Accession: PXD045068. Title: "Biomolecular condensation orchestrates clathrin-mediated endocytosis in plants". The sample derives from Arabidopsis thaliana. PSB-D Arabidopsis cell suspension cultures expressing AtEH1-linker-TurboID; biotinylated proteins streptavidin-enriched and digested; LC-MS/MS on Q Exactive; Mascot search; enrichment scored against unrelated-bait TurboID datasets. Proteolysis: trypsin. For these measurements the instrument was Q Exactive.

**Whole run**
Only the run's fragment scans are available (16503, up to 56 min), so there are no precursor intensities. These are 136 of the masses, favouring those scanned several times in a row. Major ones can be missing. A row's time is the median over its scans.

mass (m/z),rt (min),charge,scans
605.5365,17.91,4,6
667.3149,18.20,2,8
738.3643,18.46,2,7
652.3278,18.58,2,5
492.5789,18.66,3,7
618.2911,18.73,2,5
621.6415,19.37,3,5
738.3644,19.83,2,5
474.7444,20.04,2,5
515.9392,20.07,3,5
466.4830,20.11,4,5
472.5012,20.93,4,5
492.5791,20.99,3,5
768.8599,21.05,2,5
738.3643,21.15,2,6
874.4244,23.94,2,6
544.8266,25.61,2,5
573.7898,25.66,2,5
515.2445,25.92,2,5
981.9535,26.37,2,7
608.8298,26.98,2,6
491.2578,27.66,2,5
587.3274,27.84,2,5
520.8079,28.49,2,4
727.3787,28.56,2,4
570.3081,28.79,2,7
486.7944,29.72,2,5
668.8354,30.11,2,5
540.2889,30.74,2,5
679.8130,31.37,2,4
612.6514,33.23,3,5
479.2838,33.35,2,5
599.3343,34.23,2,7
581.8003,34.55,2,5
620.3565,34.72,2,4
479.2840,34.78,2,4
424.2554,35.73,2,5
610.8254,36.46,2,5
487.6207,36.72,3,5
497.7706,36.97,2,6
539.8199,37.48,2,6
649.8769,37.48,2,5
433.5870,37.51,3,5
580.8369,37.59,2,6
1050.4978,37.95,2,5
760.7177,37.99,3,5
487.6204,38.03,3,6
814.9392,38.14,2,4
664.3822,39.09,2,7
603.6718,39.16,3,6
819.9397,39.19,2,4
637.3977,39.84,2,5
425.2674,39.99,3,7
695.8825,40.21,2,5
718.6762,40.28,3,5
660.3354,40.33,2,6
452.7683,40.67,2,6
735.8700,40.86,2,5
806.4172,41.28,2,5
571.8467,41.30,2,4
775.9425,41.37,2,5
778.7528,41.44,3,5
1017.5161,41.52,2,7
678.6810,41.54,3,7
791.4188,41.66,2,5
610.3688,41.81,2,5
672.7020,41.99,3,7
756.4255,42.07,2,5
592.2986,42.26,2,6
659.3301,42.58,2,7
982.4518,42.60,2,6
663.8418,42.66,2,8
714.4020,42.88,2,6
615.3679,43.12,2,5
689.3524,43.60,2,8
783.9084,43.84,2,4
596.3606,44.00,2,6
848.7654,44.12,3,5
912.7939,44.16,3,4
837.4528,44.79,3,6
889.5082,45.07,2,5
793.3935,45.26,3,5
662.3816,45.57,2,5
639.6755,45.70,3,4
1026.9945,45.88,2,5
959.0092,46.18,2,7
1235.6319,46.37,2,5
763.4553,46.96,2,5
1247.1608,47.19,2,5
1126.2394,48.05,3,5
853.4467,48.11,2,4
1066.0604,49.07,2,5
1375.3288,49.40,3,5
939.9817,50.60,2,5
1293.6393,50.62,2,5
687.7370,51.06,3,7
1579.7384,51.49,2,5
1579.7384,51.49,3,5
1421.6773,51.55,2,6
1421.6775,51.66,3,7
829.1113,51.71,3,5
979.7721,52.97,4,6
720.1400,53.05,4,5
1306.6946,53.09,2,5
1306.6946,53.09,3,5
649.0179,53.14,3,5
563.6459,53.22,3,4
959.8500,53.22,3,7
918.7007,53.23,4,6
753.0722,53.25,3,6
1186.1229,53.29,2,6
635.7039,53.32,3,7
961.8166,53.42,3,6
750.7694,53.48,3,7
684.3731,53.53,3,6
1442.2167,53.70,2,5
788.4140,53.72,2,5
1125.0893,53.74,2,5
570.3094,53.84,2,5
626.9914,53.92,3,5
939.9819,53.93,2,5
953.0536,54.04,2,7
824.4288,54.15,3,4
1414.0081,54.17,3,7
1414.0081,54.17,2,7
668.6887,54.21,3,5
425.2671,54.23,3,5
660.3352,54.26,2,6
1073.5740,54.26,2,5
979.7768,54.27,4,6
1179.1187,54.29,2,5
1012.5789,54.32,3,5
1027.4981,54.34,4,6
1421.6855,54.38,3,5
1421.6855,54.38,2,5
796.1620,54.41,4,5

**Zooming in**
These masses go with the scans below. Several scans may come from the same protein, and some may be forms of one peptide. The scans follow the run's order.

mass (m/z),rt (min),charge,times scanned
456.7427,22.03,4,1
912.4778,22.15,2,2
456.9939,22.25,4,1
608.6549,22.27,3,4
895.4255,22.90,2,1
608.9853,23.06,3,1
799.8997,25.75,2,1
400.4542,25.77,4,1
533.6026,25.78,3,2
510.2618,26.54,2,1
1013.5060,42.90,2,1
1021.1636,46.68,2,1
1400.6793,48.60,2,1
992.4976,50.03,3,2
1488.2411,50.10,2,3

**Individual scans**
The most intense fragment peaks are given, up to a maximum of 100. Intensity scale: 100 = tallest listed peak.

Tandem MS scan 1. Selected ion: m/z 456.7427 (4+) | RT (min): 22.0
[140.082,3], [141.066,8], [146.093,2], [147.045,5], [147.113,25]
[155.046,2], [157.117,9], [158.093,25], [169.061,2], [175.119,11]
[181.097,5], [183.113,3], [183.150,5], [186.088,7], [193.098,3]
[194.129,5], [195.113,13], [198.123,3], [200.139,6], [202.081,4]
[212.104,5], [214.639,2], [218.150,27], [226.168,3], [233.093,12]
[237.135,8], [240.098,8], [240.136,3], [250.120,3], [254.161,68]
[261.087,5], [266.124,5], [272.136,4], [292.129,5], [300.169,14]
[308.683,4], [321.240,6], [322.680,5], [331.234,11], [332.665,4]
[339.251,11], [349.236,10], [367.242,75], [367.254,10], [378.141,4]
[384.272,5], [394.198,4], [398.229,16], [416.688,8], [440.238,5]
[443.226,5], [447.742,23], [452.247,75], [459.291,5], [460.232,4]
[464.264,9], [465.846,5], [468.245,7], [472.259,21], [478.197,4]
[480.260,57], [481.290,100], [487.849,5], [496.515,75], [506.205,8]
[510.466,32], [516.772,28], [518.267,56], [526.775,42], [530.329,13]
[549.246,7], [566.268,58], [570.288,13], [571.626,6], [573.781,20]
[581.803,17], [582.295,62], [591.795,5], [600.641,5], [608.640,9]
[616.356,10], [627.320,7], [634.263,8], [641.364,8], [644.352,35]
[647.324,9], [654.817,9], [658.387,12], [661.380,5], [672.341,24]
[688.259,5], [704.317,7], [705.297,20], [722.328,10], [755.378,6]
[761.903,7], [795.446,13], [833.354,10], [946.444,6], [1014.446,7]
Proposed peptides: {"RPLNYQQEHQAQIAK": "secure"}
Identified fragments:
147.113 y1
175.119 b3-18^2
200.139 y2-18
218.150 y2
226.168 a2
237.135 b2-17
254.161 b2
266.124 internal HQ
292.129 internal YQ
322.680 b5^2
331.234 y3
339.251 a3
349.236 b3-18
367.242 b3
398.229 y7^2
452.247 parent-18^4
459.291 y4
464.264 b4-17
481.290 b4
518.267 y9-17^2
526.775 y9^2
530.329 y5
581.803 y10-18^2
582.295 y10-17^2
616.356 a5
627.320 b5-17
641.364 y6-17
644.352 b5
658.387 y6
672.341 y11^2
755.378 b6-17
795.446 y7

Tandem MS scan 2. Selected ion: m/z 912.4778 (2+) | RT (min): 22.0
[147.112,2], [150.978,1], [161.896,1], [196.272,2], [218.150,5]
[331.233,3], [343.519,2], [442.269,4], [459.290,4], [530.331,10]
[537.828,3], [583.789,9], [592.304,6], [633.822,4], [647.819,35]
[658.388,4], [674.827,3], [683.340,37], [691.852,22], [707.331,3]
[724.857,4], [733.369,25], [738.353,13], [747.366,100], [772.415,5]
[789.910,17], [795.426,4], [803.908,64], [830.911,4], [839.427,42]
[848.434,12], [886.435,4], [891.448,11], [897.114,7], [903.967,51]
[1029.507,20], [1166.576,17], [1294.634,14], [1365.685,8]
Same neutral mass as scan 1, in a different charge state and at about the same time. Recurring here: that scan's y1, y2, y3, y4, y5 and y6.
Proposed peptides: {"RPLNYQQEHQAQIAK": "secure"}
Identified fragments:
147.112 y1
218.150 y2
331.233 y3
442.269 y4-17
459.290 y4
530.331 y5
583.789 b9^2
647.819 b10^2
658.388 y6
674.827 b11-17^2
683.340 b11^2
738.353 b12-18^2
747.366 b12^2
772.415 b6
803.908 b13^2
830.911 b14-17^2
839.427 b14^2
903.967 parent-17^2
1029.507 b8
1166.576 b9
1294.634 b10
1365.685 b11

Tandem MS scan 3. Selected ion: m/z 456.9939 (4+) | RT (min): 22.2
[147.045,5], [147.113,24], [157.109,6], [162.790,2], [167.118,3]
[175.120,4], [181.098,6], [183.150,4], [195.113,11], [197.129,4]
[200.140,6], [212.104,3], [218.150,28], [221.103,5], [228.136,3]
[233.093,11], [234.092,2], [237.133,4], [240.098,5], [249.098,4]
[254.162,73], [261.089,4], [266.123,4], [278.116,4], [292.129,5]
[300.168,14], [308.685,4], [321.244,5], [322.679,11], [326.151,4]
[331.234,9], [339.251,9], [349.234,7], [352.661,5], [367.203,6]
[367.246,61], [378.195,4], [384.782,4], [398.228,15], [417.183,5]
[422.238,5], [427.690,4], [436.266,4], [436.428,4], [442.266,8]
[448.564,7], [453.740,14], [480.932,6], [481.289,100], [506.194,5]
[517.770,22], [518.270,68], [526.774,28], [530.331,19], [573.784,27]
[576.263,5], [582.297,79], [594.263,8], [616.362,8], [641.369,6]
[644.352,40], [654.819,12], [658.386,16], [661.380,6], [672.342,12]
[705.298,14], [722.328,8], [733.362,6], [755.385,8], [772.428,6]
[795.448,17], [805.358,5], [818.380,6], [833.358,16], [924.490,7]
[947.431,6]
Proposed peptides: {"RPLNYQQEHQAQIAK as its M+1 isotope": "secure"}
Identified fragments:
147.113 y1
175.120 b3-18^2
200.140 y2-18
218.150 y2
228.136 internal LN
237.133 b2-17
254.162 b2
266.123 internal HQ
278.116 internal NY
292.129 internal YQ
322.679 b5^2
331.234 y3
339.251 a3
349.234 b3-18
367.246 b3
378.195 b6-17^2
398.228 y7^2
442.266 y4-17
448.564 y11^3
453.740 y8-18^2
481.289 b4
517.770 y9-18^2
518.270 y9-17^2
526.774 y9^2
530.331 y5
582.297 y10-17^2
616.362 a5
644.352 b5
658.386 y6
672.342 y11^2
755.385 b6-17
795.448 y7
924.490 y8

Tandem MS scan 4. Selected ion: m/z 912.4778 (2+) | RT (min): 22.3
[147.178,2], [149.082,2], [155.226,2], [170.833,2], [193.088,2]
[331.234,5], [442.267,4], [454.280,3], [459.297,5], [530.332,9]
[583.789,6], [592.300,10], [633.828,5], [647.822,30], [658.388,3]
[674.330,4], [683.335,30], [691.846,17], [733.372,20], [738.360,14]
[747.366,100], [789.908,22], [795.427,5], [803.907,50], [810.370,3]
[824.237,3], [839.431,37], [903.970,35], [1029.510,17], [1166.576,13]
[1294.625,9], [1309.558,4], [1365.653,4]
The same precursor as scan 2 and at about the same time. The peaks in common include that scan's b11^2, b12^2, b13^2, b14^2, y3, y4, y5 and y6.
Proposed peptides: {"RPLNYQQEHQAQIAK": "secure"}
Identified fragments:
331.234 y3
442.267 y4-17
459.297 y4
530.332 y5
583.789 b9^2
647.822 b10^2
658.388 y6
674.330 b11-18^2
683.335 b11^2
738.360 b12-18^2
747.366 b12^2
803.907 b13^2
839.431 b14^2
903.970 parent-17^2
1029.510 b8
1166.576 b9
1294.625 b10
1365.653 b11

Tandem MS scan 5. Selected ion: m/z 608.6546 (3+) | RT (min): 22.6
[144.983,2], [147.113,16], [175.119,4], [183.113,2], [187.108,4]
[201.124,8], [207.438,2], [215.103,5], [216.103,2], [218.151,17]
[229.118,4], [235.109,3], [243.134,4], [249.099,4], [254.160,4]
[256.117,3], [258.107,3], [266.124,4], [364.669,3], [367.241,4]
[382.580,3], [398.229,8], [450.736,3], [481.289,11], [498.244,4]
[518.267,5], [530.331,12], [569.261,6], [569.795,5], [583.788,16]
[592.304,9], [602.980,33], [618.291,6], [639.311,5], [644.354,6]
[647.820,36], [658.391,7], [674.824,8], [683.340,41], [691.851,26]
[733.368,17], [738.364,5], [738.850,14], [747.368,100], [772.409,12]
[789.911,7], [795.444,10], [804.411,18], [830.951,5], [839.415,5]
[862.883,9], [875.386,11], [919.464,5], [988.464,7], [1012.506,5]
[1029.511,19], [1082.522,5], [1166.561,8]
The same neutral mass as scan 1, in a different charge state. Recurring here: that scan's b4, b5, y1, y2, y5, y6, y7 and y7^2.
Proposed peptides: {"RPLNYQQEHQAQIAK": "secure"}
Identified fragments:
147.113 y1
175.119 b3-18^2
201.124 y2-17
218.151 y2
254.160 b2
258.107 internal QE
266.124 internal HQ
367.241 b3
398.229 y7^2
450.736 b7^2
481.289 b4
518.267 y9-17^2
530.331 y5
583.788 b9^2
602.980 parent-17^3
639.311 b10-17^2
644.354 b5
647.820 b10^2
658.391 y6
674.824 b11-17^2
683.340 b11^2
738.364 b12-18^2
738.850 b12-17^2
747.368 b12^2
772.409 b6
795.444 y7
839.415 b14^2
1029.511 b8
1166.561 b9

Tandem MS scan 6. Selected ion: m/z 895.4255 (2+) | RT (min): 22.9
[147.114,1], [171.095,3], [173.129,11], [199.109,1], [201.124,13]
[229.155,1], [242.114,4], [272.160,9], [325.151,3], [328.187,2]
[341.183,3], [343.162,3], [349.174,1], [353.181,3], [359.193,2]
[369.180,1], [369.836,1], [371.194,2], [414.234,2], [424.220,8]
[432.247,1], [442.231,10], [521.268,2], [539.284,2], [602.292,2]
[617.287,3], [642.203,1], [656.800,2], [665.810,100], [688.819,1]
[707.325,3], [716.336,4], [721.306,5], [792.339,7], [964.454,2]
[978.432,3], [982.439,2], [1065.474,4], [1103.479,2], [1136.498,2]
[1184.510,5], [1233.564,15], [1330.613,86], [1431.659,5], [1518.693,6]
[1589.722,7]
Proposed peptides: {"TVASTPPASSVAGGEESDK": "secure"}
Identified fragments:
147.114 y1
173.129 a2
199.109 internal TP
201.124 b2
272.160 b3
341.183 b4-18
343.162 internal PASS
349.174 y3
353.181 internal PPAS
359.193 b4
442.231 b5-18
539.284 b6-18
617.287 y13^2
656.800 y14-18^2
665.810 y14^2
707.325 y15-18^2
716.336 y15^2
721.306 y7
792.339 y8
978.432 y10
1065.474 y11
1136.498 y12
1233.564 y13
1330.613 y14
1431.659 y15
1518.693 y16
1589.722 y17

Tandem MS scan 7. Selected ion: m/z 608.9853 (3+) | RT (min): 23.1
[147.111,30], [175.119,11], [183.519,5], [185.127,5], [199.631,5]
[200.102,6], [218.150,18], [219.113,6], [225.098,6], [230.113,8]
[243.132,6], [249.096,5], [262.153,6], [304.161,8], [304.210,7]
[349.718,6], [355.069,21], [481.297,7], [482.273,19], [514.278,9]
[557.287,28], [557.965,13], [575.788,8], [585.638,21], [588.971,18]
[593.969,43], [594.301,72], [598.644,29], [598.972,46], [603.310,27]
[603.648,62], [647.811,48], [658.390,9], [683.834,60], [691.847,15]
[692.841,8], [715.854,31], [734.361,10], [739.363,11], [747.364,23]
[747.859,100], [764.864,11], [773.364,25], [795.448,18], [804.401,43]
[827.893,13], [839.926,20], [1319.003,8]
Against scan 5, the neutral mass is about 0.99 Da heavier. The peaks in common include scan 5's y1, y2, y6 and y7. Moved by the same mass, divided by the ion's charge: scan 5's b4 to 482.273, b11^2 to 683.834, b12^2 to 747.859, b14^2 to 839.926.
Proposed peptides: {"RPLN[+0.9840]YQQEHQAQIAK": "probable"}
Identified fragments:
147.111 y1
175.119 b3-18^2
218.150 y2
482.273 b4
603.310 parent-17^3
658.390 y6
683.834 b11^2
747.859 b12^2
795.448 y7
804.401 b13^2
839.926 b14^2

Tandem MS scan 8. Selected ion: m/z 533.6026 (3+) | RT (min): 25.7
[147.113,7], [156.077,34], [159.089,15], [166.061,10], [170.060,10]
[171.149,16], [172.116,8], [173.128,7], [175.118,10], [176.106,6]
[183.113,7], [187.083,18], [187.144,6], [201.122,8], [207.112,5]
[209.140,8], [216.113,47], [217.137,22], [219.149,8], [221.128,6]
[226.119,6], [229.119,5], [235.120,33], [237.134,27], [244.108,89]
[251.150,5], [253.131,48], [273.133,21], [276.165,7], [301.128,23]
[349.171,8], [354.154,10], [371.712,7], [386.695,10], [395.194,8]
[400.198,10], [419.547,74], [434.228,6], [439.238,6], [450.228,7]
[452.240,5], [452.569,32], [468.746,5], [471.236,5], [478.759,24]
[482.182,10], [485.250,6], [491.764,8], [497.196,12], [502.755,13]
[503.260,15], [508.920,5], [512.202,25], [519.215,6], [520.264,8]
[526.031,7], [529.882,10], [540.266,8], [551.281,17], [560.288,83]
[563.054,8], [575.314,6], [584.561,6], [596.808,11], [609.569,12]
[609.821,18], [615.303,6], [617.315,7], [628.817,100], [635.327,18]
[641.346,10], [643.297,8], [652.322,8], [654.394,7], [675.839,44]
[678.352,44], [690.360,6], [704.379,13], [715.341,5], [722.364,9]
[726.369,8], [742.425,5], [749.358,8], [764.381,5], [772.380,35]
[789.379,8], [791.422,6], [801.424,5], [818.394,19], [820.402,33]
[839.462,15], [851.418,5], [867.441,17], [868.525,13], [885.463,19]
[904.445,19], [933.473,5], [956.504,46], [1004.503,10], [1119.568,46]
Proposed peptides: {"GWVHYAIHRPEPH": "secure"}
Identified fragments:
156.077 y1
159.089 W immonium
209.140 internal VH-28
216.113 a2
235.120 y2-18
237.134 internal VH
244.108 b2
251.150 internal IH
253.131 y2
273.133 internal HY-28
301.128 internal HY
386.695 y6^2
400.198 internal VHY
419.547 y10^3
434.228 y7-18^2
452.569 y11^3
471.236 internal VHYA
478.759 y8^2
485.250 internal HYAI
520.264 internal HRPE
551.281 y9-18^2
560.288 y9^2
615.303 a5
617.315 y5-18
628.817 y10^2
635.327 y5
643.297 b5
678.352 y11^2
722.364 b12^2
772.380 y6
885.463 y7
956.504 y8
1119.568 y9

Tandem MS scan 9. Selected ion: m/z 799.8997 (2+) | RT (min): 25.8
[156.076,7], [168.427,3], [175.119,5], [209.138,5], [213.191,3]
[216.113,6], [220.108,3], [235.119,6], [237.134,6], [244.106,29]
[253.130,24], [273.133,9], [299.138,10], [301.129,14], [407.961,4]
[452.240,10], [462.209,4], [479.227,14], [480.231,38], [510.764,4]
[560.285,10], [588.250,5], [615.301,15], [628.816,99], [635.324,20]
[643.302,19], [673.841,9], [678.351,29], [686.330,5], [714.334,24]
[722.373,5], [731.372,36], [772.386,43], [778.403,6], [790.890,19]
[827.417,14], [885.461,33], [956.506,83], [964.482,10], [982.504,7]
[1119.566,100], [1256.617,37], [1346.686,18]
Same neutral mass as scan 8, in a different charge state and at about the same time. Shared peaks include that scan's y5, y6, y7, y8, y9, y9^2, y10^2 and y11^2.
Proposed peptides: {"GWVHYAIHRPEPH": "secure"}
Identified fragments:
156.076 y1
209.138 internal VH-28
216.113 a2
235.119 y2-18
237.134 internal VH
244.106 b2
253.130 y2
273.133 internal HY-28
301.129 internal HY
452.240 a4
479.227 y4
480.231 b4
560.285 y9^2
615.301 a5
628.816 y10^2
635.324 y5
643.302 b5
673.841 b11^2
678.351 y11^2
714.334 b6
722.373 b12^2
772.386 y6
790.890 parent-18^2
827.417 b7
885.461 y7
956.506 y8
964.482 b8
1119.566 y9
1256.617 y10
1346.686 b11

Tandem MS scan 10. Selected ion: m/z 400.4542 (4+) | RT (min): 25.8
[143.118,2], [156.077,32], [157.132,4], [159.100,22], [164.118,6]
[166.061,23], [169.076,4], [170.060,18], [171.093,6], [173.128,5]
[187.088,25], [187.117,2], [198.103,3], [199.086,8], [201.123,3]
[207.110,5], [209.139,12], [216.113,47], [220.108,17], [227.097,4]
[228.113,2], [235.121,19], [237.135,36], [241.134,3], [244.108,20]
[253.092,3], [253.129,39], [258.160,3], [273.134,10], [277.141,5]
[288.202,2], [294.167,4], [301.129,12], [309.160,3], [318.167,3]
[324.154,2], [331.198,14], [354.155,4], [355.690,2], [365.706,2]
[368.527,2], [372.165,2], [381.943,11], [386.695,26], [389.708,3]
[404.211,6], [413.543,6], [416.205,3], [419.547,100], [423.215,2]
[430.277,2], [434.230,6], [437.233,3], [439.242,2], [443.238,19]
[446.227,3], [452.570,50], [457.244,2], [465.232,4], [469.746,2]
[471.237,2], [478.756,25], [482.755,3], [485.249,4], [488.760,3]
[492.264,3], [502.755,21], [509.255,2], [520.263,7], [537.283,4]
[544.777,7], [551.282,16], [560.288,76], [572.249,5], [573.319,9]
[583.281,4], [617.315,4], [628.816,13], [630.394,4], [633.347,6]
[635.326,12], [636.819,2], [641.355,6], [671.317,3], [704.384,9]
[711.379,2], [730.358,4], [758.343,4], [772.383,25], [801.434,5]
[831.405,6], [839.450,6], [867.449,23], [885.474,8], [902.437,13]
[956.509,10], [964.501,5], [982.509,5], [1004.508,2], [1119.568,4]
The same neutral mass as scan 8, in a different charge state and at about the same time. The peaks in common include that scan's y7, y8, y8^2, y9, y9^2, y10^2, y10^3 and y11^3.
Proposed peptides: {"GWVHYAIHRPEPH": "secure"}
Identified fragments:
156.077 y1
209.139 internal VH-28
216.113 a2
235.121 y2-18
237.135 internal VH
244.108 b2
253.129 y2
273.134 internal HY-28
294.167 internal HR
301.129 internal HY
309.160 y5-18^2
318.167 y5^2
324.154 internal PEP
372.165 internal HYA
386.695 y6^2
419.547 y10^3
423.215 internal WVH
434.230 y7-18^2
443.238 y7^2
452.570 y11^3
469.746 y8-18^2
471.237 internal VHYA
478.756 y8^2
485.249 internal HYAI
520.263 internal HRPE
551.282 y9-18^2
560.288 y9^2
617.315 y5-18
628.816 y10^2
635.326 y5
772.383 y6
885.474 y7
956.509 y8
1119.568 y9

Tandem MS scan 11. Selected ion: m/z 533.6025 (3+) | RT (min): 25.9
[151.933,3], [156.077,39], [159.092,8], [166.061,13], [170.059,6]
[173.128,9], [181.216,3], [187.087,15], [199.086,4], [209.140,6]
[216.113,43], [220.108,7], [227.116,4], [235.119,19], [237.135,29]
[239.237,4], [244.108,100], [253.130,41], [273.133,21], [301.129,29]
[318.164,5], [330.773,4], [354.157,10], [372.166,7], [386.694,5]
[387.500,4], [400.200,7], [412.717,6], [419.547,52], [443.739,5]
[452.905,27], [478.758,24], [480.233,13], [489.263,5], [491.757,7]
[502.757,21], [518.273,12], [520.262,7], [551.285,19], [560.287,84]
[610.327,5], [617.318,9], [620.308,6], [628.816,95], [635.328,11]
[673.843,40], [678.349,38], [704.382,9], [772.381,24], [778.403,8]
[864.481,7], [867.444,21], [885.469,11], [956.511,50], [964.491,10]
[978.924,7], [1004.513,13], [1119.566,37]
The same precursor as scan 8 and at about the same time. The peaks in common include scan 8's y7, y8, y8^2, y9, y9^2, y10^2, y10^3 and y11^2.
Proposed peptides: {"GWVHYAIHRPEPH": "secure"}
Identified fragments:
156.077 y1
159.092 W immonium
209.140 internal VH-28
216.113 a2
235.119 y2-18
237.135 internal VH
244.108 b2
253.130 y2
273.133 internal HY-28
301.129 internal HY
318.164 y5^2
372.166 internal HYA
386.694 y6^2
400.200 internal VHY
419.547 y10^3
478.758 y8^2
480.233 b4
520.262 internal HRPE
551.285 y9-18^2
560.287 y9^2
617.318 y5-18
620.308 y10-17^2
628.816 y10^2
635.328 y5
673.843 b11^2
678.349 y11^2
772.381 y6
867.444 y7-18
885.469 y7
956.511 y8
964.491 b8
1119.566 y9

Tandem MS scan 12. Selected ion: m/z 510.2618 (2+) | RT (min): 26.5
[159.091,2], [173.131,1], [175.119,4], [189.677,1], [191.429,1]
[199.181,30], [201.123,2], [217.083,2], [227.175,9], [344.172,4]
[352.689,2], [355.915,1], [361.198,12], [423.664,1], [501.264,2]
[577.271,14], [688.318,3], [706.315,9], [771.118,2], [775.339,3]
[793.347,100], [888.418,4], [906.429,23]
Proposed peptides: {"ILSESEWR": "secure"}
Identified fragments:
159.091 W immonium
175.119 y1
199.181 a2
201.123 internal LS
217.083 internal SE
227.175 b2
344.172 y2-17
361.198 y2
577.271 y4
706.315 y5
775.339 y6-18
793.347 y6
888.418 y7-18
906.429 y7

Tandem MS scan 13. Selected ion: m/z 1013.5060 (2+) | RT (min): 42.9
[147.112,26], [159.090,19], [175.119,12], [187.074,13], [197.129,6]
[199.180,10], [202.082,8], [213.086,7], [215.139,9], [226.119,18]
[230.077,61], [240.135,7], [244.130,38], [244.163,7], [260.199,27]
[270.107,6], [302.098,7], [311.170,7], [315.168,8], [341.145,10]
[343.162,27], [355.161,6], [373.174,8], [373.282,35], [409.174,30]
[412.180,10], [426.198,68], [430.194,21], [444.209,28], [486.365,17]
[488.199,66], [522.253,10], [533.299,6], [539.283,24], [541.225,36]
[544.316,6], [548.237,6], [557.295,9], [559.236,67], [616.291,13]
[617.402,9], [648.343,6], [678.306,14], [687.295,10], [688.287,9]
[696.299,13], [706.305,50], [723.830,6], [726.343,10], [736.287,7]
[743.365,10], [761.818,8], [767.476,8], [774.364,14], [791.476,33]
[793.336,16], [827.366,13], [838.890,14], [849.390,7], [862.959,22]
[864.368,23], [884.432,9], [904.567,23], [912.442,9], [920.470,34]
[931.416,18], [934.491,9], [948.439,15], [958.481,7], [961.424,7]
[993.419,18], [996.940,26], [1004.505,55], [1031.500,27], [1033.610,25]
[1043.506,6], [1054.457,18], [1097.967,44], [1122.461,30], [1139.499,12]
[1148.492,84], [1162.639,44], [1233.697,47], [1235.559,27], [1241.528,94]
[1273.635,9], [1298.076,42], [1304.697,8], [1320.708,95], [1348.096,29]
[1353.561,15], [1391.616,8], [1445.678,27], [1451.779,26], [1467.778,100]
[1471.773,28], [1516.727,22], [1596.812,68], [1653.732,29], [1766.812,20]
Proposed peptides: {"GEDKEFSAEEISSMILIK": "secure"}
Identified fragments:
147.112 y1
187.074 b2
244.130 internal DK
260.199 y2
302.098 b3
355.161 internal EDK-18
373.174 internal EDK
373.282 y3
412.180 b4-18
430.194 b4
486.365 y4
488.199 b9-18^2
541.225 b5-18
559.236 b5
617.402 y5
678.306 a6
688.287 b6-18
696.299 b13-18^2
706.305 b6
761.818 b14-18^2
791.476 y7
793.336 b7
827.366 b15^2
862.959 y15^2
864.368 b8
904.567 y8
920.470 y16^2
993.419 b9
1004.505 parent-18^2
1033.610 y9
1122.461 b10
1162.639 y10
1233.697 y11
1235.559 b11
1320.708 y12
1391.616 b13-18
1467.778 y13
1596.812 y14
1653.732 b15
1766.812 b16
Probable second peptide in the scan: DNLTLWTSDMTDEAGDEIKEASKPDGAE (3+), giving b2 230.077, b3 343.162, b4 444.209, b5 557.295, y6 616.291, y8 774.364, y10 1031.500, y12 1273.635, y14 1445.678

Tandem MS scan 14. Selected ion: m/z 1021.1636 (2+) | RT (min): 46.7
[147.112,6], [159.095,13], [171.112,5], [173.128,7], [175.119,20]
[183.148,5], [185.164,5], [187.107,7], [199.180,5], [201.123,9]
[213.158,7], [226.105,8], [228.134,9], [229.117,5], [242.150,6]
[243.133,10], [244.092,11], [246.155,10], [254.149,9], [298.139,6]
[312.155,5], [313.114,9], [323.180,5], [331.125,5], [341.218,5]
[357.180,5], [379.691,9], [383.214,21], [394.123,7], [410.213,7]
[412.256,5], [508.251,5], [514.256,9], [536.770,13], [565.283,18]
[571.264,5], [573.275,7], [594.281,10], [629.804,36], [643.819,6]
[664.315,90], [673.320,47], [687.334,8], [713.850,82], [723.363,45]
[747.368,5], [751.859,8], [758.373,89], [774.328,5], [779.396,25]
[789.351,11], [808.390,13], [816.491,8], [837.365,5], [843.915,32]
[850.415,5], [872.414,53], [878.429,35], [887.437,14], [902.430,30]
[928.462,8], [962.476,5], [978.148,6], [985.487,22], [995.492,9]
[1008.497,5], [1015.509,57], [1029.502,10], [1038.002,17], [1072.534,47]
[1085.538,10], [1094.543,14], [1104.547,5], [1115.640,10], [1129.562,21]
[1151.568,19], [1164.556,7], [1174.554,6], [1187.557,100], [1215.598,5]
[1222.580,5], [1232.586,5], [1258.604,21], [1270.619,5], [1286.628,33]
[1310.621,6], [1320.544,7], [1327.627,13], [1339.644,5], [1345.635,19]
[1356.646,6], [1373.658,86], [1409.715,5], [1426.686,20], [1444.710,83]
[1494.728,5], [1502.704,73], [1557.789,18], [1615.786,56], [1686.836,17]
Proposed peptides: unassigned

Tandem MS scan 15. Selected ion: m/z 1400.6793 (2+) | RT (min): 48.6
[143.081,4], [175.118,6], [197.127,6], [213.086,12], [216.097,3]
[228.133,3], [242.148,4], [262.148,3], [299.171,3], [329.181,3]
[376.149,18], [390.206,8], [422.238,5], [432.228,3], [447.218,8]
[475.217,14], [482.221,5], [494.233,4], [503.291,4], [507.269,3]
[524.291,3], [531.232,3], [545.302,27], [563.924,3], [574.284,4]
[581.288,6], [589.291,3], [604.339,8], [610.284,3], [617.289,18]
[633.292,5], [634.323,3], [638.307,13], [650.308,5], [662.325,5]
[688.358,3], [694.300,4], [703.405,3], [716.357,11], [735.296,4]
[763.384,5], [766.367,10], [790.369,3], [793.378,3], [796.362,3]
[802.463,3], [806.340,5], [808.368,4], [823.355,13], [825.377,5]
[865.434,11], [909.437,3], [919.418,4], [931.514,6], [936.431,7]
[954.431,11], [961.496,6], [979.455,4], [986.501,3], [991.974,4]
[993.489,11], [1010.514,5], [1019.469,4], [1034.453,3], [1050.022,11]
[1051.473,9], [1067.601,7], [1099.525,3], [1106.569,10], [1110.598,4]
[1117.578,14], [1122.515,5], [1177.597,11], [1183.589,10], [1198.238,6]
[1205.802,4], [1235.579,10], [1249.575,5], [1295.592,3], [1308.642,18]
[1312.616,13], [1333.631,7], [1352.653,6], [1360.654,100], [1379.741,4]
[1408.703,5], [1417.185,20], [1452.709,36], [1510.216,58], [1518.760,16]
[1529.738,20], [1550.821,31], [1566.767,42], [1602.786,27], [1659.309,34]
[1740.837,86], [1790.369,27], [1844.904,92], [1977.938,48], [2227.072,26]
Proposed peptides: {"LSQFWYEPETAETVADEVVTLSQR as its M+2 isotope": "secure"}
Identified fragments:
175.118 y1
329.181 b3
390.206 y3
503.291 y4
604.339 y5
662.325 b5
703.405 y6
802.463 y7
808.368 b6-17
825.377 b6
865.434 y16-18^2
931.514 y8
936.431 b7-18
954.431 b7
1034.453 b8-17
1051.473 b8
1117.578 y10
1235.579 y21^2
1844.904 y17

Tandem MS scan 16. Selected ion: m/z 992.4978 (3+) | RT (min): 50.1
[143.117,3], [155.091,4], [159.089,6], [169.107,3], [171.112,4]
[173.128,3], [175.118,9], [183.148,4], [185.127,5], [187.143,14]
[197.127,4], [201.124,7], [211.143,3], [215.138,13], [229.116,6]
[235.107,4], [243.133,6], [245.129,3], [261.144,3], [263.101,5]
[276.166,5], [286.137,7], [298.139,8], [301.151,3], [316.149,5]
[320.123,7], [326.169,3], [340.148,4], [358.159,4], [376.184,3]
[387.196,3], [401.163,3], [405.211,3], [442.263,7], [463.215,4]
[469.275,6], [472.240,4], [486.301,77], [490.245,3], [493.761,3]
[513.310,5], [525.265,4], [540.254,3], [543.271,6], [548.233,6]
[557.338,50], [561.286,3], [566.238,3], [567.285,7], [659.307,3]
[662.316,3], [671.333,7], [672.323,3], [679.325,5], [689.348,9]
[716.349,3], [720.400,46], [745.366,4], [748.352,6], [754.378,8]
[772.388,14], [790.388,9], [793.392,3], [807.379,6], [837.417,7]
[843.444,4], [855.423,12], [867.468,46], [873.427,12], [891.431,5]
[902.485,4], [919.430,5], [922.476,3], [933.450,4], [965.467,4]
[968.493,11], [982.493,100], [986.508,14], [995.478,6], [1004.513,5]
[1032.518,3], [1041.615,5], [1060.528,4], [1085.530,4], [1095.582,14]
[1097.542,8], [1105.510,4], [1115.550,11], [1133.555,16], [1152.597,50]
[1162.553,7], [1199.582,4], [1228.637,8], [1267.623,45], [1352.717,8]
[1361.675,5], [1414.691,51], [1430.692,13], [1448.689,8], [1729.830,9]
Proposed peptides: {"TLSSTAQTTIEIDSLFDGIDFYAPITR": "secure"}
Identified fragments:
143.117 internal GI-28
171.112 internal GI
173.128 internal LS-28
175.118 y1
183.148 internal PI-28
187.143 a2
197.127 b2-18
201.124 internal LS
211.143 internal PI
215.138 b2
229.116 internal ID
235.107 internal YA
243.133 internal IE
263.101 internal FD
276.166 y2
286.137 internal DGI
298.139 internal IDS-18
301.151 internal TAQ
316.149 internal IDS
320.123 internal FDG
340.148 internal EID-18
358.159 internal EID
376.184 internal LFD
401.163 internal DGID
463.215 internal DSLF
469.275 y4-17
472.240 b5-18
486.301 y4
490.245 b5
543.271 b6-18
557.338 y5
561.286 b6
671.333 b7-18
672.323 b7-17
689.348 b7
720.400 y6
772.388 b8-18
790.388 b8
867.468 y7
873.427 b9-18
891.431 b9
965.467 y8-17
982.493 y8
1004.513 b10
1095.582 y9
1115.550 b11-18
1133.555 b11
1152.597 y10
1199.582 y21-17^2
1228.637 b12-18
1267.623 y11
1361.675 b13
1414.691 y12
1430.692 b14-18
1448.689 b14
1729.830 y15

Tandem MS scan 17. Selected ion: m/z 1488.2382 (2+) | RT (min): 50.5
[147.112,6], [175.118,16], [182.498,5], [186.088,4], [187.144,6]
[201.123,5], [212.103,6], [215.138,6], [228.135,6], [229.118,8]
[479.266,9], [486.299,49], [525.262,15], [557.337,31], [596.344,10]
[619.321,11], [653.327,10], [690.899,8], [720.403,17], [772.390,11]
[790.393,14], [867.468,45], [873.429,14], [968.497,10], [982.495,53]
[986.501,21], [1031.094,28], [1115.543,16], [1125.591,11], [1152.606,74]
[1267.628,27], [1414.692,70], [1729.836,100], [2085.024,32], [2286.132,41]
The same neutral mass as scan 16, in a different charge state and at about the same time. Recurring here: scan 16's y5, y6, y7, y8, y10, y11, y12 and y15.
Proposed peptides: {"TLSSTAQTTIEIDSLFDGIDFYAPITR": "probable"}
Identified fragments:
175.118 y1
187.144 a2
201.123 internal LS
215.138 b2
229.118 internal ID
486.299 y4
557.337 y5
720.403 y6
772.390 b8-18
790.393 b8
867.468 y7
873.429 b9-18
982.495 y8
1115.543 b11-18
1152.606 y10
1267.628 y11
1414.692 y12
1729.836 y15
2085.024 y18

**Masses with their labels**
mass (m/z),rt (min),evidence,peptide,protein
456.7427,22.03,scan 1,RPLNYQQEHQAQIAK,CKS2
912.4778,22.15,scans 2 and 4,RPLNYQQEHQAQIAK,CKS2
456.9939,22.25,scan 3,RPLNYQQEHQAQIAK as its M+1 isotope,CKS2
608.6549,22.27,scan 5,RPLNYQQEHQAQIAK,CKS2
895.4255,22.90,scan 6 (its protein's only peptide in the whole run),TVASTPPASSVAGGEESDK,Protein-lysine N-methyltransferase C24_LOCUS16107 (A0A5S9XMN1) (rests on one peptide)
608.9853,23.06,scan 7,RPLN[+0.9840]YQQEHQAQIAK,CKS2
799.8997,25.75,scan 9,GWVHYAIHRPEPH,CKS2
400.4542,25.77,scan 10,GWVHYAIHRPEPH,CKS2
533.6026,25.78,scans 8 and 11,GWVHYAIHRPEPH,CKS2
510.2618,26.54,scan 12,ILSESEWR,CKS2
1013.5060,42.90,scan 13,GEDKEFSAEEISSMILIK,HSP70-3
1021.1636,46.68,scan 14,unlabelled,-
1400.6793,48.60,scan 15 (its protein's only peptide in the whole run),LSQFWYEPETAETVADEVVTLSQR as its M+2 isotope,Protein-lysine N-methyltransferase C24_LOCUS16107 (A0A5S9XMN1) (rests on one peptide)
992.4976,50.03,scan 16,TLSSTAQTTIEIDSLFDGIDFYAPITR,HSP70-3
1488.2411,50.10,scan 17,TLSSTAQTTIEIDSLFDGIDFYAPITR,HSP70-3

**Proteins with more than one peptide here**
- Scans 1, 2, 3, 4, 5, 7, 8, 9, 10, 11 and 12: 3 peptides of Cyclin-dependent kinases regulatory subunit 2 (CKS2, Q9SJJ5). These scans cover residues 35-42, 51-63 and 69-83 of its 83 residues.
- Scans 6 and 15: 2 peptides of Protein-lysine N-methyltransferase C24_LOCUS16107 (C24_LOCUS16107, A0A5S9XMN1). These scans cover residues 48-66 and 76-99 of its 255 residues.
- Scans 13, 16 and 17: 2 peptides of Heat shock 70 kDa protein 3 (HSP70-3, O65719). These scans cover residues 113-130 and 279-305 of its 649 residues.